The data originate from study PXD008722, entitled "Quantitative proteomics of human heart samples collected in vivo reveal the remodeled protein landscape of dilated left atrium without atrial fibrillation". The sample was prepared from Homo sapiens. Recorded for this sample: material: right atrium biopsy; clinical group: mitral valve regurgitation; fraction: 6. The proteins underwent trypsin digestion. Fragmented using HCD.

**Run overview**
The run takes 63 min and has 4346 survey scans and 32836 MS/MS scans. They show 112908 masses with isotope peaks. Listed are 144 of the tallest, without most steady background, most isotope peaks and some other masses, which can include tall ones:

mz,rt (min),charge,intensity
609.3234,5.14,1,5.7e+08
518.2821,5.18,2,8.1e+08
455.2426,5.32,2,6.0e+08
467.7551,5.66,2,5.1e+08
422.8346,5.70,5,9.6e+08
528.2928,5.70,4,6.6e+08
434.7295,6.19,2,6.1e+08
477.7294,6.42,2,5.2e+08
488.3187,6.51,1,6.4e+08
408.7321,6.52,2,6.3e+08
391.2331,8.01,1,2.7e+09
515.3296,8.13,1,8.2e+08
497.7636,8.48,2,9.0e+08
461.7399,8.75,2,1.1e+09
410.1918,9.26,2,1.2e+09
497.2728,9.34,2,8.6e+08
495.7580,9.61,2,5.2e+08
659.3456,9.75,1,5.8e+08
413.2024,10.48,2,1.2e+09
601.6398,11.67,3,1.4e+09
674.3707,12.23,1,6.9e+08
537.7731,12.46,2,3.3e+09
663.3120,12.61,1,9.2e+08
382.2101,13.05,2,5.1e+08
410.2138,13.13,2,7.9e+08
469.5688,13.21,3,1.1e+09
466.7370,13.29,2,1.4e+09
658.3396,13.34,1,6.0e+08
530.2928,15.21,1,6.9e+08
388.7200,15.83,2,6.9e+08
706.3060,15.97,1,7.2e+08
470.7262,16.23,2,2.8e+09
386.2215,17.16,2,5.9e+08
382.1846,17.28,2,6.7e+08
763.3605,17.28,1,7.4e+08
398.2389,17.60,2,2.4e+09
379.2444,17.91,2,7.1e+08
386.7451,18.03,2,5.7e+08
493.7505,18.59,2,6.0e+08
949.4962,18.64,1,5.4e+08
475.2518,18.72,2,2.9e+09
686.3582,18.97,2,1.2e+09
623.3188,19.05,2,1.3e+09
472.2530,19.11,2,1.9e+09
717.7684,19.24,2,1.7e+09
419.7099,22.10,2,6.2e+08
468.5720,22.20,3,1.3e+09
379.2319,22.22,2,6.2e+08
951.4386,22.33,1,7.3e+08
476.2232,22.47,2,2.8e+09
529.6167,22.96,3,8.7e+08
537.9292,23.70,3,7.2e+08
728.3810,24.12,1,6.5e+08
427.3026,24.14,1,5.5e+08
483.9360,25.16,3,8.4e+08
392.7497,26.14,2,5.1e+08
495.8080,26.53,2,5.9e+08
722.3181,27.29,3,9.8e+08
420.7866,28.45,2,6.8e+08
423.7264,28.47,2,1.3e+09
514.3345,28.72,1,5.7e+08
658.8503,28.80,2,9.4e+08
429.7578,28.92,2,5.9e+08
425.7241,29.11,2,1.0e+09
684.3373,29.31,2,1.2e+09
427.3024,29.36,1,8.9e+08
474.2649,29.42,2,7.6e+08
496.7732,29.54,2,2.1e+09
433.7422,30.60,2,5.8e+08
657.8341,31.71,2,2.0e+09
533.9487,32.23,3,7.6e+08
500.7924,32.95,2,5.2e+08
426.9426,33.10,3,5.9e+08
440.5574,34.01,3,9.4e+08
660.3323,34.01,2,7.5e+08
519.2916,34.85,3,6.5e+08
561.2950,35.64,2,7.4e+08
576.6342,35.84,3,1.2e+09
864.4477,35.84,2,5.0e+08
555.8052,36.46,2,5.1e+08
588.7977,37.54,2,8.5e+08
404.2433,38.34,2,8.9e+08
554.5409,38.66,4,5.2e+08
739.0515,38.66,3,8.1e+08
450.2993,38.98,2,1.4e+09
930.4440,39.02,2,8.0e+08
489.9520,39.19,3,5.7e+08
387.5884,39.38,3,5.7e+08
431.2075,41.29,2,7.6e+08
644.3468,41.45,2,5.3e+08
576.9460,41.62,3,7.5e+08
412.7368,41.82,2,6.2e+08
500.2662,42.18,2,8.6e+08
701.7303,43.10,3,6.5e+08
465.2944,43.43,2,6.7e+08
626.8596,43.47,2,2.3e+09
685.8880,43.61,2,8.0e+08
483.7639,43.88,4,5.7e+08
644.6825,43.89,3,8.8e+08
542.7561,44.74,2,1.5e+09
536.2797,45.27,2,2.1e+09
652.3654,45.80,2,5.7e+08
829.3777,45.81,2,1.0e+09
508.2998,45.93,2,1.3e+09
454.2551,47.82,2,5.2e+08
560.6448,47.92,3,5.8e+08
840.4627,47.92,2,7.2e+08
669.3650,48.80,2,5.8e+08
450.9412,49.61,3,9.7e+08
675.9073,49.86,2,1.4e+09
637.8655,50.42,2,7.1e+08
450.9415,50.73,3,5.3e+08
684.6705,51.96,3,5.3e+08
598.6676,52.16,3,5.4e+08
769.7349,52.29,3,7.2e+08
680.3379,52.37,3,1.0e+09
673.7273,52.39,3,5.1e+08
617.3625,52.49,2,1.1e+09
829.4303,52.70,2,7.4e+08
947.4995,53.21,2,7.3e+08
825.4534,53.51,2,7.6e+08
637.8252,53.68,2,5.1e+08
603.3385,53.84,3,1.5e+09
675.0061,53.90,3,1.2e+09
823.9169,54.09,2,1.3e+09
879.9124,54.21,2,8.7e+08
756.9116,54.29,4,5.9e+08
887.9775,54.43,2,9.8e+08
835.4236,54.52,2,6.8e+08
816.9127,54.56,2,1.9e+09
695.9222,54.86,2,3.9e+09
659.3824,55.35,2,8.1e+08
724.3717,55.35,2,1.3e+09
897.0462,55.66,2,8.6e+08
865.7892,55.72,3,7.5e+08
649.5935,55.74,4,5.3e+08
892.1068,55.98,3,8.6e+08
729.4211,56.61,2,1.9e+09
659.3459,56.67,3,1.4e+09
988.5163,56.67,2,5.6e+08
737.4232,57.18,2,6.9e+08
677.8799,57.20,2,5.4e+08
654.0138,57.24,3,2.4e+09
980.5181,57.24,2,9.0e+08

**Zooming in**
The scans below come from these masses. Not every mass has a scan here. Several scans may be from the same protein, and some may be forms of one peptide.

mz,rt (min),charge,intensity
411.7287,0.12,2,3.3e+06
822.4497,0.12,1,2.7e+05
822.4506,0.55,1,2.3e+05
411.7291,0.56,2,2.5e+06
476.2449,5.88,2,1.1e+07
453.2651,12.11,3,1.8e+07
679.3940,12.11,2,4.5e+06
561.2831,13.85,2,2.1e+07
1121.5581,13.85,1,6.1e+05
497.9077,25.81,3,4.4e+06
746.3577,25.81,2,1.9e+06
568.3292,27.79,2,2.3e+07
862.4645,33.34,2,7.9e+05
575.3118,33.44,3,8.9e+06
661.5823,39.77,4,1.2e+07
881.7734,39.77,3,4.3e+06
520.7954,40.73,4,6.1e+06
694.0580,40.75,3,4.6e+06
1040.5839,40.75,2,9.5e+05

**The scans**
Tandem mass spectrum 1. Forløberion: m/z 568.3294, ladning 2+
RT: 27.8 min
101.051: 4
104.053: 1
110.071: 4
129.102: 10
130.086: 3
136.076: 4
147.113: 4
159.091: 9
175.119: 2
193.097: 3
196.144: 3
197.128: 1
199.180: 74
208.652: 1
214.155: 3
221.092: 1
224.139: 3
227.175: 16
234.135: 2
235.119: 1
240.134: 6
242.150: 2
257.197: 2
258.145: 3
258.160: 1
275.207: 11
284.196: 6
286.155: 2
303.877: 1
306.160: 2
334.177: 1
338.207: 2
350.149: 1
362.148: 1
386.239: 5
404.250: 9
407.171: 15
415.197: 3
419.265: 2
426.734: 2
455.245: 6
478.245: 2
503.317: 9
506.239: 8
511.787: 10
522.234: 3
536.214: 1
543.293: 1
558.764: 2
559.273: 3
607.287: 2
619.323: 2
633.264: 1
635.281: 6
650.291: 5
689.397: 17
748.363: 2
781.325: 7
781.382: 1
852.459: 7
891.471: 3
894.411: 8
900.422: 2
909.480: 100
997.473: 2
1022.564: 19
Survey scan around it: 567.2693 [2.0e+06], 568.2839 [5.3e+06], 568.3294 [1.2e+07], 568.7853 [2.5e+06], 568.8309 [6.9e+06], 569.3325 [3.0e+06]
Putative peptide: IIGYWVEKK
Reliability: near certain
Peak labels: y1 at 147.113, y2 at 275.207, y3 at 404.250, y4 at 503.317, y5 at 689.397, y6 at 852.459, y6++ at 426.734, y7 at 909.480, y7++ at 455.245, y8 at 1022.564, y8++ at 511.787, b2 at 227.175, b3 at 284.196, y1-H2O at 129.102, y1-NH3 at 130.086, y2-H2O at 257.197, y3-H2O at 386.239, y7-H2O at 891.471, a2 at 199.180, int. GY-CO at 193.097, int. GY at 221.092, int. EK-H2O at 240.134, int. EK at 258.145, int. WV-CO at 258.160, int. WV at 286.155, int. IGY at 334.177, int. YW at 350.149, int. GYW at 407.171, int. WVE at 415.197, int. GYWV at 506.239, int. WVEK at 543.293, immonium Y at 136.076, immonium W at 159.091

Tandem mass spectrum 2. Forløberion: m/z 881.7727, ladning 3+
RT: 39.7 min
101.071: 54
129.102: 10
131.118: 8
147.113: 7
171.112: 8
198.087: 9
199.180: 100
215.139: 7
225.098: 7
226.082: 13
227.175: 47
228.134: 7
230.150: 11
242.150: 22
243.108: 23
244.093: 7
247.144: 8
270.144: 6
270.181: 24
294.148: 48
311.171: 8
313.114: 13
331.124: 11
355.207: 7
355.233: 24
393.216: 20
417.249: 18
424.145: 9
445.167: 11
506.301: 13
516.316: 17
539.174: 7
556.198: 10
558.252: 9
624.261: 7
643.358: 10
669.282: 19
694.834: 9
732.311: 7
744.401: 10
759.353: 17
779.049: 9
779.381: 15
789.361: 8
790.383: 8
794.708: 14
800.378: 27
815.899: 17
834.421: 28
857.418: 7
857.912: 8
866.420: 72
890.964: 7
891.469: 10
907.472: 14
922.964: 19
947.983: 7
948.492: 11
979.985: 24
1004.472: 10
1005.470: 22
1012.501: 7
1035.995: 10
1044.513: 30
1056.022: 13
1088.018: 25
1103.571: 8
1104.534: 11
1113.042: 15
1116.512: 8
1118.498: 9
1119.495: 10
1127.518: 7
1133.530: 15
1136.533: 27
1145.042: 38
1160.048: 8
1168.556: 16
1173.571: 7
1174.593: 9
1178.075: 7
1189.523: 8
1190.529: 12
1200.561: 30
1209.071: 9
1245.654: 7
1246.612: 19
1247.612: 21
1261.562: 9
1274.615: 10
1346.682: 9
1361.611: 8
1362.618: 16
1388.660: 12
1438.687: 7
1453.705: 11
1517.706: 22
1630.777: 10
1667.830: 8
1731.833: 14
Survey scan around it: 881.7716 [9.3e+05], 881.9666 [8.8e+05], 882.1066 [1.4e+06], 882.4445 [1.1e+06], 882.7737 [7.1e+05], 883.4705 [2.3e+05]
Putative peptide: LLQNSENITIENTEHYTHLVM[+15.9949]K
Reliability: near certain
Peak labels: y1 at 147.113, y2 at 294.148, y3 at 393.216, y4 at 506.301, y5 at 643.358, y6 at 744.401, y7 at 907.472, y9 at 1173.571, y10 at 1274.615, y11 at 1388.660, y11++ at 694.834, y12 at 1517.706, y12++ at 759.353, y13 at 1630.777, y13++ at 815.899, y14 at 1731.833, y14++ at 866.420, y15++ at 922.964, y16++ at 979.985, y18++ at 1088.018, y19++ at 1145.042, y20++ at 1209.071, b2 at 227.175, b3 at 355.233, y1-H2O at 129.102, y2-CH4SO at 230.150, y14-CH4SO at 1667.830, y14-CH4SO++ at 834.421, y14-H2O++ at 857.418, y14-NH3++ at 857.912, y15-CH4SO++ at 890.964, y16-CH4SO++ at 947.983, y17-NH3++ at 1035.995, y18-CH4SO++ at 1056.022, y19-CH4SO++ at 1113.042, y19-NH3++ at 1136.533, y20-NH3++ at 1200.561, b13-NH3 at 1453.705, a2 at 199.180, int. IT at 215.139, int. EN-H2O at 226.082, int. NI at 228.134, int. LQ at 242.150, int. QN at 243.108, int. EN at 244.093, int. NSE-H2O at 313.114, int. NSE at 331.124, int. NSEN at 445.167, immonium Q at 101.071, y15-CH4SO++ M+1 at 891.469, y16-CH4SO++ M+1 at 948.492
Another precursor seems to contribute: GIVFVIQSQSNSFHAK (2+, m/z 881.47): b2 at 171.112, b3 at 270.181, y3 at 355.207, b4 at 417.249, b5 at 516.316, y7 at 790.383, y9 at 1005.470, y10 at 1133.530, y11 at 1246.612

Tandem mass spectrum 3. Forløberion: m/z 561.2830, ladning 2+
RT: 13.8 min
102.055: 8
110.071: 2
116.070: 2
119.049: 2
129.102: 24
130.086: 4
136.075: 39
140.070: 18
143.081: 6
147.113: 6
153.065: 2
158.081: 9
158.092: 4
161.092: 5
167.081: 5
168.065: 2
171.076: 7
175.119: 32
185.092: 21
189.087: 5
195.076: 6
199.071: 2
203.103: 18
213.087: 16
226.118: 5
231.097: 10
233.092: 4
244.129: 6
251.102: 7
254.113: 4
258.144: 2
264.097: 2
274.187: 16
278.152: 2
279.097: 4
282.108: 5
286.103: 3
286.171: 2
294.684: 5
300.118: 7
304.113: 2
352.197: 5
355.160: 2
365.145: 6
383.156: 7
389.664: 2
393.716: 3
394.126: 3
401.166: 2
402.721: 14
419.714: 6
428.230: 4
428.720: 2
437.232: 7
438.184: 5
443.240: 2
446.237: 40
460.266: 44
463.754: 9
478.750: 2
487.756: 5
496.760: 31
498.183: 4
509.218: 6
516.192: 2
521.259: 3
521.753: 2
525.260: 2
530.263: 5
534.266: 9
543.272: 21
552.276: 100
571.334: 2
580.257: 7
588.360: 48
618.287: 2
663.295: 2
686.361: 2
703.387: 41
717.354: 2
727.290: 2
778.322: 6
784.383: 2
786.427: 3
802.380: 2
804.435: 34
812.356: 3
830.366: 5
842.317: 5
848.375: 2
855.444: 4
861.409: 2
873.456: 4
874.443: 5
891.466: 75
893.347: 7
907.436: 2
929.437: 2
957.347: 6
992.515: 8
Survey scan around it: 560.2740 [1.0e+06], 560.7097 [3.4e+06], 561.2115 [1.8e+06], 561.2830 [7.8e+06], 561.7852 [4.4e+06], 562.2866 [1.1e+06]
Putative peptide: ETSTDKWVR
Reliability: near certain
Peak labels: y1 at 175.119, y2 at 274.187, y3 at 460.266, y4 at 588.360, y4++ at 294.684, y5 at 703.387, y5++ at 352.197, y6 at 804.435, y6++ at 402.721, y7 at 891.466, y7++ at 446.237, y8 at 992.515, y8++ at 496.760, b2 at 231.097, b7 at 848.375, y1-NH3 at 158.092, y3-NH3 at 443.240, y4-NH3 at 571.334, y4-NH3++ at 286.171, y5-NH3 at 686.361, y6-H2O at 786.427, y6-H2O++ at 393.716, y7-H2O at 873.456, y7-NH3 at 874.443, y7-H2O++ at 437.232, y8-H2O++ at 487.756, b2-H2O at 213.087, b3-H2O at 300.118, b4-H2O at 401.166, b5-H2O at 516.192, b7-H2O at 830.366, b8-H2O at 929.437, a1 at 102.055, a2 at 203.103, p-H2O++ at 552.276, int. TS-CO at 161.092, int. TS-H2O at 171.076, int. TS at 189.087, int. DK at 244.129, int. STD-H2O at 286.103, int. STD at 304.113
Another precursor seems to contribute: YDDM[+15.9949]AAC[+57.0215]MK (2+, m/z 560.71): y1 at 147.113, y2 at 278.152, b2 at 279.097, b3 at 394.126, y3 at 438.184, y4 at 509.218, y5 at 580.257, y6 at 727.290, y7 at 842.317, y8 at 957.347

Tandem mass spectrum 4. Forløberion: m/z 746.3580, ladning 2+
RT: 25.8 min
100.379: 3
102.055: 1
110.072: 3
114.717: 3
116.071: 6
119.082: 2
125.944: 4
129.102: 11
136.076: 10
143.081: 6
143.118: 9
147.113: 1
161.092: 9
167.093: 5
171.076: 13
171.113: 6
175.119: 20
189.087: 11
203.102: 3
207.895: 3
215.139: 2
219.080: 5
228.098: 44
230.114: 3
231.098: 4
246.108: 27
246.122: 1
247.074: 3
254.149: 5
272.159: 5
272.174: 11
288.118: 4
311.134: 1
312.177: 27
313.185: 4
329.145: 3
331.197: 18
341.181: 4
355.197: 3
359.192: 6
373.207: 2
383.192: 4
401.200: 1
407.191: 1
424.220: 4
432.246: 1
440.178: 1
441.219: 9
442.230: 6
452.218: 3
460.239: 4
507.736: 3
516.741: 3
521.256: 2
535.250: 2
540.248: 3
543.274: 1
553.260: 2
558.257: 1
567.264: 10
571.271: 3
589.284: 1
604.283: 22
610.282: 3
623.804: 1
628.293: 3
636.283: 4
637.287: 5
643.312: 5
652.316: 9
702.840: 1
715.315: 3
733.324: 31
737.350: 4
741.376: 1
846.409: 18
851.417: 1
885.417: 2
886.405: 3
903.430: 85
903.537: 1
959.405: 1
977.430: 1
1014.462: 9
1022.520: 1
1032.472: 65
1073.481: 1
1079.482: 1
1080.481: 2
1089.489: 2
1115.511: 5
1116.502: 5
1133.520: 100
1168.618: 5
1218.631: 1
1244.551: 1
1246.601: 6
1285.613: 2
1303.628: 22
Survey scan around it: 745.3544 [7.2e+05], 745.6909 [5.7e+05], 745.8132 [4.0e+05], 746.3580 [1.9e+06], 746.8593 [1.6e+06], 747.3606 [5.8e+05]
Putative peptide: STGLTEGLEYEHR
Reliability: near certain
Peak labels: y1 at 175.119, y2 at 312.177, y3 at 441.219, y4 at 604.283, y5 at 733.324, y6 at 846.409, y7 at 903.430, y7++ at 452.218, y8 at 1032.472, y8++ at 516.741, y9 at 1133.520, y9++ at 567.264, y10 at 1246.601, y10++ at 623.804, y11 at 1303.628, y11++ at 652.316, y12++ at 702.840, b2 at 189.087, b3 at 246.108, b4 at 359.192, b5 at 460.239, b6 at 589.284, y5-H2O at 715.315, y7-H2O at 885.417, y7-NH3 at 886.405, y8-H2O at 1014.462, y8-H2O++ at 507.736, y9-H2O at 1115.511, y9-NH3 at 1116.502, y9-H2O++ at 558.257, y11-H2O at 1285.613, y11-H2O++ at 643.312, b2-H2O at 171.076, b3-H2O at 228.098, b4-H2O at 341.181, b5-H2O at 442.230, b6-H2O at 571.271, b7-H2O at 628.293, b8-H2O at 741.376, a2 at 161.092, a4 at 331.197, a5 at 432.246, p-H2O++ at 737.350, int. GL-CO at 143.118, int. GL at 171.113, int. TE-CO at 203.102, int. LT at 215.139, int. TE at 231.098, int. TGL-H2O at 254.149, int. TGL at 272.159, int. TEG at 288.118, int. TGLT at 373.207, int. GLTE at 401.200, immonium E at 102.055, immonium H at 110.072, immonium Y at 136.076

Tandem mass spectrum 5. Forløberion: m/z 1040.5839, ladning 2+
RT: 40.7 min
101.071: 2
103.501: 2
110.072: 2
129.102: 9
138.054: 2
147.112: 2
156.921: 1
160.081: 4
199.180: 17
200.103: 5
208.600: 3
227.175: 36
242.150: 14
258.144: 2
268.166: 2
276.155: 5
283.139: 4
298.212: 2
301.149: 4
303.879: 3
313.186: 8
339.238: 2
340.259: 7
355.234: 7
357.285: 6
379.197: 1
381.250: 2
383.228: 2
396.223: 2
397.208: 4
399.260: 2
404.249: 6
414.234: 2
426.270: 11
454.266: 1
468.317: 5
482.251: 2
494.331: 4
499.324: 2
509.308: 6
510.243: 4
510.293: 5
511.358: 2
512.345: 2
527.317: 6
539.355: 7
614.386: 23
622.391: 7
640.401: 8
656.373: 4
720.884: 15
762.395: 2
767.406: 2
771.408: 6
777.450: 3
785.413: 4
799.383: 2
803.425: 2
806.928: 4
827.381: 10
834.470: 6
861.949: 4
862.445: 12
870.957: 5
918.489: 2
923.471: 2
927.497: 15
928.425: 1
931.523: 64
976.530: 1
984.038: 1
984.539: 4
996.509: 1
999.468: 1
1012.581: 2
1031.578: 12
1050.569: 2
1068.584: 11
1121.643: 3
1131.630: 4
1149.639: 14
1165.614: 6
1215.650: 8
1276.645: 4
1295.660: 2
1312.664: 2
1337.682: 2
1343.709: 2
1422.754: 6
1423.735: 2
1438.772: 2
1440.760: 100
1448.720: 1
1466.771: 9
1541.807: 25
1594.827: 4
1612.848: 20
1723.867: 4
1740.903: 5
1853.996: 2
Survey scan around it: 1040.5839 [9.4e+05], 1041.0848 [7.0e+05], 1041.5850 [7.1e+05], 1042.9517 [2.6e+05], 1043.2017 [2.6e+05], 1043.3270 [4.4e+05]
Putative peptide: LLLQATPQFHPGYPLKEK
Reliability: near certain
Peak labels: y1 at 147.112, y2 at 276.155, y3 at 404.249, y5 at 614.386, y6 at 777.450, y7 at 834.470, y8 at 931.523, y9 at 1068.584, y10 at 1215.650, y11 at 1343.709, y12 at 1440.760, y12++ at 720.884, y13 at 1541.807, y13++ at 771.408, y14 at 1612.848, y14++ at 806.928, y15 at 1740.903, y15++ at 870.957, y16 at 1853.996, y16++ at 927.497, y17++ at 984.038, b2 at 227.175, b3 at 340.259, b4 at 468.317, b5 at 539.355, b6 at 640.401, b9 at 1012.581, b10 at 1149.639, b13 at 1466.771, y1-H2O at 129.102, y2-H2O at 258.144, y4-H2O at 499.324, y9-H2O at 1050.569, y12-H2O at 1422.754, y12-NH3 at 1423.735, y14-H2O at 1594.827, y15-NH3 at 1723.867, y15-H2O++ at 861.949, y15-NH3++ at 862.445, y16-H2O++ at 918.489, b6-H2O at 622.391, b10-H2O at 1131.630, a2 at 199.180, a5 at 511.358, a10 at 1121.643, a13 at 1438.772, p-H2O++ at 1031.578, int. QA at 200.103, int. LQ at 242.150, int. QAT-H2O at 283.139, int. QAT at 301.149, int. LQA at 313.186, int. PLK at 339.238, int. LLQ at 355.234, int. LQAT at 414.234, int. LLQA at 426.270, int. PQFH at 510.243, int. PGYPLK at 656.373, immonium Q at 101.071, immonium H at 110.072

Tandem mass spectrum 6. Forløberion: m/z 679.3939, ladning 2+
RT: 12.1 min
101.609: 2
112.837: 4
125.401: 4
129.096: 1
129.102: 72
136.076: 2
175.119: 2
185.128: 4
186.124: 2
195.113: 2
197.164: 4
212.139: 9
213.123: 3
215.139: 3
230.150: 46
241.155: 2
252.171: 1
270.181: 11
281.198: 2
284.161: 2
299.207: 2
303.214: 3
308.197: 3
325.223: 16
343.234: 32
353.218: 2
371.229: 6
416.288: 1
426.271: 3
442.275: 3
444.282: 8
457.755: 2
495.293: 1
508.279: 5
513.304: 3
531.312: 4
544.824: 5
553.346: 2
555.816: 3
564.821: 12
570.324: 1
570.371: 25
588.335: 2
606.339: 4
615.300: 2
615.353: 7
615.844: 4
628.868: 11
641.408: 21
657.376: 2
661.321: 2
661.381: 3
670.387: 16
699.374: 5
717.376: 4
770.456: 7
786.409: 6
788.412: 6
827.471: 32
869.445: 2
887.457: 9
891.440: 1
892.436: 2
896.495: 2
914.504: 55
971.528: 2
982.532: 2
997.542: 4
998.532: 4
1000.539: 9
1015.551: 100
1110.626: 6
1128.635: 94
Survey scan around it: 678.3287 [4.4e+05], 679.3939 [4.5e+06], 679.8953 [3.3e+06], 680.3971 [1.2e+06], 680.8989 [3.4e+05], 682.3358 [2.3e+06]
Putative peptide: TKLTSGEAPGIRK
Reliability: near certain
Peak labels: y2 at 303.214, y5 at 570.371, y6 at 641.408, y7 at 770.456, y8 at 827.471, y9 at 914.504, y9++ at 457.755, y10 at 1015.551, y10++ at 508.279, y11 at 1128.635, y11++ at 564.821, y12++ at 628.868, b2 at 230.150, b3 at 343.234, b4 at 444.282, b5 at 531.312, b6 at 588.335, b7 at 717.376, b8 at 788.412, b12++ at 606.339, y1-H2O at 129.102, y5-NH3 at 553.346, y9-H2O at 896.495, y10-H2O at 997.542, y10-NH3 at 998.532, y11-H2O at 1110.626, y11-H2O++ at 555.816, b2-H2O at 212.139, b2-NH3 at 213.123, b3-H2O at 325.223, b4-H2O at 426.271, b5-H2O at 513.304, b6-H2O at 570.324, a4 at 416.288, p-H2O++ at 670.387, int. LT at 215.139

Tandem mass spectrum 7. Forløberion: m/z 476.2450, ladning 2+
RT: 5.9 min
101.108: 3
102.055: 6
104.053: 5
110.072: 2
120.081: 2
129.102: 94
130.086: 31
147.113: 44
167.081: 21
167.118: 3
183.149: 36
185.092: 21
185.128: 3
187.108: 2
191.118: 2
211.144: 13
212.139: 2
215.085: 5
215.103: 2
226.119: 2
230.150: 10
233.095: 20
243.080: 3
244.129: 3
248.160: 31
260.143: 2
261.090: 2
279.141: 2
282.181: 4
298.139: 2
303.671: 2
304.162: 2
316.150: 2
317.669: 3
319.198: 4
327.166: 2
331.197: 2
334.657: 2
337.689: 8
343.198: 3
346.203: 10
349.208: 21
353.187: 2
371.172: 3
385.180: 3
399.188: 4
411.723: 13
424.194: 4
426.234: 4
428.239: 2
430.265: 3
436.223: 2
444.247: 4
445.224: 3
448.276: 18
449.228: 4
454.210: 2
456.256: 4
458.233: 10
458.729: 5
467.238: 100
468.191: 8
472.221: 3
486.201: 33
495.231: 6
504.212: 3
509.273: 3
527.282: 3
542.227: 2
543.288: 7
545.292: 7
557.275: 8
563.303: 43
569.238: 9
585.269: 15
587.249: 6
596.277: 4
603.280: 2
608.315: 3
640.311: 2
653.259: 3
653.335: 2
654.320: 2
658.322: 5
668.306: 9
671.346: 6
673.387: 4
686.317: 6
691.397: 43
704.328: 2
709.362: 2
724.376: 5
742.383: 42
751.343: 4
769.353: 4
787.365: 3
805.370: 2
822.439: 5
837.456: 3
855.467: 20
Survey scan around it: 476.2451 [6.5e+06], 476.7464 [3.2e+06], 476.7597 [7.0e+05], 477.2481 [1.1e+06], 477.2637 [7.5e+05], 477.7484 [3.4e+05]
Putative peptide: EMKDVTTK
Reliability: near certain
Peak labels: y1 at 147.113, y2 at 248.160, y3 at 349.208, y4 at 448.276, y5 at 563.303, y6 at 691.397, y6++ at 346.203, y7 at 822.439, y7++ at 411.723, b2 at 261.090, b4 at 504.212, b5 at 603.280, b6 at 704.328, b7 at 805.370, y1-H2O at 129.102, y1-NH3 at 130.086, y2-H2O at 230.150, y3-H2O at 331.197, y4-H2O at 430.265, y5-H2O at 545.292, y6-H2O at 673.387, y6-NH3++ at 337.689, b2-H2O at 243.080, b3-H2O at 371.172, b4-H2O at 486.201, b5-H2O at 585.269, b6-H2O at 686.317, b7-H2O at 787.365, a1 at 102.055, a2 at 233.095, p-H2O++ at 467.238, int. DV-CO at 187.108, int. DV at 215.103, int. KD at 244.129, int. MK at 260.143, int. DVT-H2O at 298.139, int. DVT at 316.150, int. KDV at 343.198, int. KDVT at 444.247, immonium K at 101.108, immonium M at 104.053

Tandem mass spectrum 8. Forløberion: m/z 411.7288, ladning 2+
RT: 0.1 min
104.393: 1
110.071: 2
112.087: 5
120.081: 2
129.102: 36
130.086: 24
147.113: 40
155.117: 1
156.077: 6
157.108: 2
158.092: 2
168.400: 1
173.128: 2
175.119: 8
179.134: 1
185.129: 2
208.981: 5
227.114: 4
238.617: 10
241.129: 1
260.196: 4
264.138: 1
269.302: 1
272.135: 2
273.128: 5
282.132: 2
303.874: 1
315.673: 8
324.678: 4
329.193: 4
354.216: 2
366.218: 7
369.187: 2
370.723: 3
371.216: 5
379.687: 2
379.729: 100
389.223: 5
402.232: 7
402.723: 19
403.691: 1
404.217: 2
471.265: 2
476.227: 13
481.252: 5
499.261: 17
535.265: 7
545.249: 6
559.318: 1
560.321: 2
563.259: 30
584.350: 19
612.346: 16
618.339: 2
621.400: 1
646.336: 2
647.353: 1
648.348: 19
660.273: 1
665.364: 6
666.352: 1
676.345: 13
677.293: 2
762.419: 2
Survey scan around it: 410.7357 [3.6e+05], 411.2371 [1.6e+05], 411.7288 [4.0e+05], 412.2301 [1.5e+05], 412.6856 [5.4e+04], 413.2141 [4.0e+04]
Putative peptide: RTAM[+15.9949]SIK
Reliability: near certain
Peak labels: y1 at 147.113, y2 at 260.196, y6 at 666.352, b3 at 329.193, b4 at 476.227, b4++ at 238.617, b5 at 563.259, b5++ at 282.132, b6 at 676.345, y1-H2O at 129.102, y1-NH3 at 130.086, b2-NH3 at 241.129, b5-CH4SO at 499.261, b5-H2O at 545.249, b5-H2O++ at 273.128, b6-CH4SO at 612.346, a5 at 535.265, a6 at 648.348, p-CH4SO++ at 379.729, p-H2O++ at 402.723, immonium R-NH3 at 112.087

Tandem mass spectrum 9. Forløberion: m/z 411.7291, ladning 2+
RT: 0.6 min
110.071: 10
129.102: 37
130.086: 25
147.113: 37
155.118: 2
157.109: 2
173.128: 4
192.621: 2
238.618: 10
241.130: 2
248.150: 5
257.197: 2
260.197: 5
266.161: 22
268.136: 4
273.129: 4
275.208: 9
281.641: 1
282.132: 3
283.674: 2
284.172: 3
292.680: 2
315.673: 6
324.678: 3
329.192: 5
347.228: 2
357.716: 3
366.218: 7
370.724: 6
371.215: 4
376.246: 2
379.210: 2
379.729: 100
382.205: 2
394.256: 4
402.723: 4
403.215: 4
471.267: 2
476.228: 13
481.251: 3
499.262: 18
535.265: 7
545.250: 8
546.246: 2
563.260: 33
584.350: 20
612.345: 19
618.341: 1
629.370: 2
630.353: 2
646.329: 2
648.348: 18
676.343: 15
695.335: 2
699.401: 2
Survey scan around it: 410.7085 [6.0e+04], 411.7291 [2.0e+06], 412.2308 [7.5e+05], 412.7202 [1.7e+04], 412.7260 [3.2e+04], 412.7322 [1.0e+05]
Same precursor as scan 8. Shared peaks include scan 8's b3, b4, b4++, b5, b5++, b6, y1 and y2.
Putative peptide: RTAM[+15.9949]SIK
Reliability: near certain
Peak labels: y1 at 147.113, y2 at 260.197, y3 at 347.228, b3 at 329.192, b4 at 476.228, b4++ at 238.618, b5 at 563.260, b5++ at 282.132, b6 at 676.343, y1-H2O at 129.102, y1-NH3 at 130.086, b2-NH3 at 241.130, b5-CH4SO at 499.262, b5-H2O at 545.250, b5-H2O++ at 273.129, b6-CH4SO at 612.345, a5 at 535.265, a6 at 648.348, p-CH4SO++ at 379.729, p-H2O++ at 402.723, p-NH3++ at 403.215

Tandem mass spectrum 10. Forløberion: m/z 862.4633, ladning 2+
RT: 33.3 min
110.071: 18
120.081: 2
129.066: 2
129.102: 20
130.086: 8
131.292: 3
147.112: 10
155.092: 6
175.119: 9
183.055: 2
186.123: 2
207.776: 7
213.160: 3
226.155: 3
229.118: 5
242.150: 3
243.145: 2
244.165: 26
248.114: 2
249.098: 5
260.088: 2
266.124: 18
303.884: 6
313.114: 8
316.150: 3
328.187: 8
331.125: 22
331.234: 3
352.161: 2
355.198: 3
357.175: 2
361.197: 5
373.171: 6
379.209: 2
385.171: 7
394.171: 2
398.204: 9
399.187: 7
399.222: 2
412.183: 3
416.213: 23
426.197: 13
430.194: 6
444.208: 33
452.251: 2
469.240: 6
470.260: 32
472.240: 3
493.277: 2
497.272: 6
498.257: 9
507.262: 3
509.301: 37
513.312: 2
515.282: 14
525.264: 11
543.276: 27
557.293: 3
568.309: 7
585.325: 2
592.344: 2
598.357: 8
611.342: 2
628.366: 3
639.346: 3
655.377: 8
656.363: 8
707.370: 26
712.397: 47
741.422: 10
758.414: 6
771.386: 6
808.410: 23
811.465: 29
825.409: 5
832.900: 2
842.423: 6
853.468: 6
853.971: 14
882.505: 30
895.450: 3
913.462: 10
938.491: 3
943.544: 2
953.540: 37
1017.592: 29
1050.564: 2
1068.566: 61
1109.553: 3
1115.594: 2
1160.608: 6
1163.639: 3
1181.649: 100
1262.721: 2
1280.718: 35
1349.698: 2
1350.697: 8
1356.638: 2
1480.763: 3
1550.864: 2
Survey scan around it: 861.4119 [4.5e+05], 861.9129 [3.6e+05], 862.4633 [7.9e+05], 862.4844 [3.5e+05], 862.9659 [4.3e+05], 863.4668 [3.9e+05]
Putative peptide: AGSDLVLDAAVGGKPEPK
Reliability: near certain
Peak labels: y1 at 147.112, y2 at 244.165, y4 at 470.260, y5 at 598.357, y6 at 655.377, y7 at 712.397, y8 at 811.465, y9 at 882.505, y10 at 953.540, y11 at 1068.566, y12 at 1181.649, y13 at 1280.718, b2 at 129.066, b4 at 331.125, b5 at 444.208, b6 at 543.276, b7 at 656.363, b8 at 771.386, b9 at 842.423, b10 at 913.462, b16 at 1480.763, y1-H2O at 129.102, y1-NH3 at 130.086, y2-H2O at 226.155, y3-H2O at 355.198, y4-H2O at 452.251, y11-H2O at 1050.564, y12-H2O at 1163.639, b4-H2O at 313.114, b5-H2O at 426.197, b6-H2O at 525.264, b10-H2O at 895.450, a5 at 416.213, a6 at 515.282, a7 at 628.366, int. GK at 186.123, int. LV at 213.160, int. DL at 229.118, int. AAV at 242.150, int. GGK at 243.145, int. GSD at 260.088, int. SDL at 316.150, int. DLV at 328.187, int. DAAV at 357.175, int. GSDL at 373.171, int. VLDA at 399.222

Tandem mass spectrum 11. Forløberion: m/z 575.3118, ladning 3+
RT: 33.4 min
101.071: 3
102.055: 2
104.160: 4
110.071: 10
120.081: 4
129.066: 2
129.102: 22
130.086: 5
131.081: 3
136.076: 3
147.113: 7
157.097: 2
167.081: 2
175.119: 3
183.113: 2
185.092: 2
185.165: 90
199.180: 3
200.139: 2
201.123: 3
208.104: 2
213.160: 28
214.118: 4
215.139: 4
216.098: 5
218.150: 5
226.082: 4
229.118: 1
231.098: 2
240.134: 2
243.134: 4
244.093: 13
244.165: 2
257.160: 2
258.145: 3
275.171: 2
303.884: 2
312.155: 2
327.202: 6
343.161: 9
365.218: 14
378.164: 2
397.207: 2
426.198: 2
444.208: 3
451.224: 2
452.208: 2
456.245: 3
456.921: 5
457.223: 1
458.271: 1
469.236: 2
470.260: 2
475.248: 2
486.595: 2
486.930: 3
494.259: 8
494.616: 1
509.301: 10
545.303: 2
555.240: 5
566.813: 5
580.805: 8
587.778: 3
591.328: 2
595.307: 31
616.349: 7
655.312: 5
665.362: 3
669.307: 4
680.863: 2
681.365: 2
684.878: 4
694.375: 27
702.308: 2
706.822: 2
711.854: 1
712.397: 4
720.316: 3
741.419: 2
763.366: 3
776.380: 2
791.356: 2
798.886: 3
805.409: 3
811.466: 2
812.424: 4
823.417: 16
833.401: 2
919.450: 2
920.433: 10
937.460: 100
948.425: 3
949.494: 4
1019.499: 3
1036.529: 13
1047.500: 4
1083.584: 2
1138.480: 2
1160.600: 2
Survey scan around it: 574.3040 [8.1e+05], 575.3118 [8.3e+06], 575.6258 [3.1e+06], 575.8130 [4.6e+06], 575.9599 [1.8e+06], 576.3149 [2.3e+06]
Same neutral mass as scan 10, in a different charge state and at about the same time. The peaks in common include that scan's b2, b5, y1, y2, y4, y7 and y8.
Putative peptide: AGSDLVLDAAVGGKPEPK
Reliability: very likely
Peak labels: y1 at 147.113, y2 at 244.165, y4 at 470.260, y7 at 712.397, y8 at 811.466, y12++ at 591.328, b2 at 129.066, b3 at 216.098, b5 at 444.208, y1-H2O at 129.102, y1-NH3 at 130.086, b5-H2O at 426.198, a2 at 101.071, immonium E at 102.055
Another precursor seems to contribute: KALSNMMHFGGYIQK (3+, m/z 575.63): b2 at 200.139, y2 at 275.171, y6 at 665.362, b7 at 776.380, y7 at 812.424, y8 at 949.494

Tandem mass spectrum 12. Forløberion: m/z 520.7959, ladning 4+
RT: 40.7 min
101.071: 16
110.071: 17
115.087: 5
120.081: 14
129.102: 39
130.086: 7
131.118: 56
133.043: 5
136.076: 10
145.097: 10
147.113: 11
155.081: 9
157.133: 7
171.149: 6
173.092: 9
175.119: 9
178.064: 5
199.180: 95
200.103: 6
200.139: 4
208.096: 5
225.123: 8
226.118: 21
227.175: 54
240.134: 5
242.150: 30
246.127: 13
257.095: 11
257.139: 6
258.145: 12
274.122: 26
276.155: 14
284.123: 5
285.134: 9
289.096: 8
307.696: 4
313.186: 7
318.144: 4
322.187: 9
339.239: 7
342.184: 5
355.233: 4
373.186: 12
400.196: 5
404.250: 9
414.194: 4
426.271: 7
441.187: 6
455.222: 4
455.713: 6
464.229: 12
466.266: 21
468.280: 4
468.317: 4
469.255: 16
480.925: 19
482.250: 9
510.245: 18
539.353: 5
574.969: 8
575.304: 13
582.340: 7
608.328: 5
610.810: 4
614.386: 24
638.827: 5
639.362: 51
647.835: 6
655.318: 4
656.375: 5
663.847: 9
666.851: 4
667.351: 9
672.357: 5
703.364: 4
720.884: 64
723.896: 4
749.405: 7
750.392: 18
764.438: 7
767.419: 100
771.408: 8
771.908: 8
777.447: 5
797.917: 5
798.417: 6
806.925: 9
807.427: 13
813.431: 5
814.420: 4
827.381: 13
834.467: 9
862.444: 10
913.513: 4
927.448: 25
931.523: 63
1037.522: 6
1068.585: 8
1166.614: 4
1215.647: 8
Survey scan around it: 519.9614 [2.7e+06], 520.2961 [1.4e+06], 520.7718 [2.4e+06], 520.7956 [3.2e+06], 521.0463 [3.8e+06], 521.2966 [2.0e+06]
Same neutral mass as scan 5, in a different charge state and at about the same time. Recurring here: scan 5's y6, y7, y8, y9, y10, y12++, y13++ and y14++.
Putative peptide: LLLQATPQFHPGYPLKEK
Reliability: near certain
Peak labels: y1 at 147.113, y2 at 276.155, y3 at 404.250, y5 at 614.386, y5++ at 307.696, y6 at 777.447, y7 at 834.467, y8 at 931.523, y8++ at 466.266, y9 at 1068.585, y10 at 1215.647, y10++ at 608.328, y11++ at 672.357, y12++ at 720.884, y12+++ at 480.925, y13++ at 771.408, y14++ at 806.925, b2 at 227.175, b4 at 468.317, b5 at 539.353, y1-H2O at 129.102, y1-NH3 at 130.086, y2-H2O at 258.145, y8-H2O at 913.513, y11-NH3++ at 663.847, y14-H2O++ at 797.917, y14-NH3++ at 798.417, y15-NH3++ at 862.444, a2 at 199.180, int. AT-CO at 145.097, int. PG at 155.081, int. AT at 173.092, int. QA at 200.103, int. PQ at 226.118, int. LQ at 242.150, int. FH-CO at 257.139, int. FH at 285.134, int. LQA at 313.186, int. PGY at 318.144, int. PLK at 339.239, int. LLQ at 355.233, int. PQF at 373.186, int. LLQA at 426.271, int. PLKE at 468.280, int. PQFH at 510.245, int. PGYPLK at 656.375, immonium Q at 101.071, immonium H at 110.071, immonium F at 120.081, immonium Y at 136.076, y13++ M+1 at 771.908, y14++ M+1 at 807.427
Another precursor seems to contribute: LC[+57.0215]QGLFFR (2+, m/z 520.77): y1 at 175.119, b2 at 274.122, y2 at 322.187, y3 at 469.255, y4 at 582.340, y5 at 639.362, y6 at 767.419, y7 at 927.448

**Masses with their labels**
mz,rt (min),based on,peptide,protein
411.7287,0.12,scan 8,RTAM[+15.9949]SIK,TTN
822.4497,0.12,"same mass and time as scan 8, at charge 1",RTAM[+15.9949]SIK,TTN
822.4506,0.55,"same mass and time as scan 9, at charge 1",RTAM[+15.9949]SIK,TTN
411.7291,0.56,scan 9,RTAM[+15.9949]SIK,TTN
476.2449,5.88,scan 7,EMKDVTTK,TTN
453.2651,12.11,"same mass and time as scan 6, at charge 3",TKLTSGEAPGIRK,TTN
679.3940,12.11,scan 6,TKLTSGEAPGIRK,TTN
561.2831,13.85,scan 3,ETSTDKWVR,TTN
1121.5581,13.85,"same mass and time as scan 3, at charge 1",ETSTDKWVR,TTN
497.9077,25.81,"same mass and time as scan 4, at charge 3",STGLTEGLEYEHR,TTN
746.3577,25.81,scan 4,STGLTEGLEYEHR,TTN
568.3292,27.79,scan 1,IIGYWVEKK,TTN
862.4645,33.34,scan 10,AGSDLVLDAAVGGKPEPK,TTN
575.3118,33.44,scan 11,AGSDLVLDAAVGGKPEPK,TTN
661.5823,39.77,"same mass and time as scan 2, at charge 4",LLQNSENITIENTEHYTHLVM[+15.9949]K,TTN
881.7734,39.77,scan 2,LLQNSENITIENTEHYTHLVM[+15.9949]K,TTN
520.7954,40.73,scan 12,LLLQATPQFHPGYPLKEK,TTN
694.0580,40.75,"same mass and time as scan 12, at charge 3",LLLQATPQFHPGYPLKEK,TTN
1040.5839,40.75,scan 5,LLLQATPQFHPGYPLKEK,TTN

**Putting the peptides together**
- Scans 1, 2, 3, 4, 5, 6, 7, 8, 9, 10, 11 and 12: 9 peptides of Titin (TTN, Q8WZ42). These scans cover residues 29799-29807, 29988-30005, 30920-30932, 31297-31305, 31445-31472, 31547-31564 and 31595-31616 of its 34350 residues.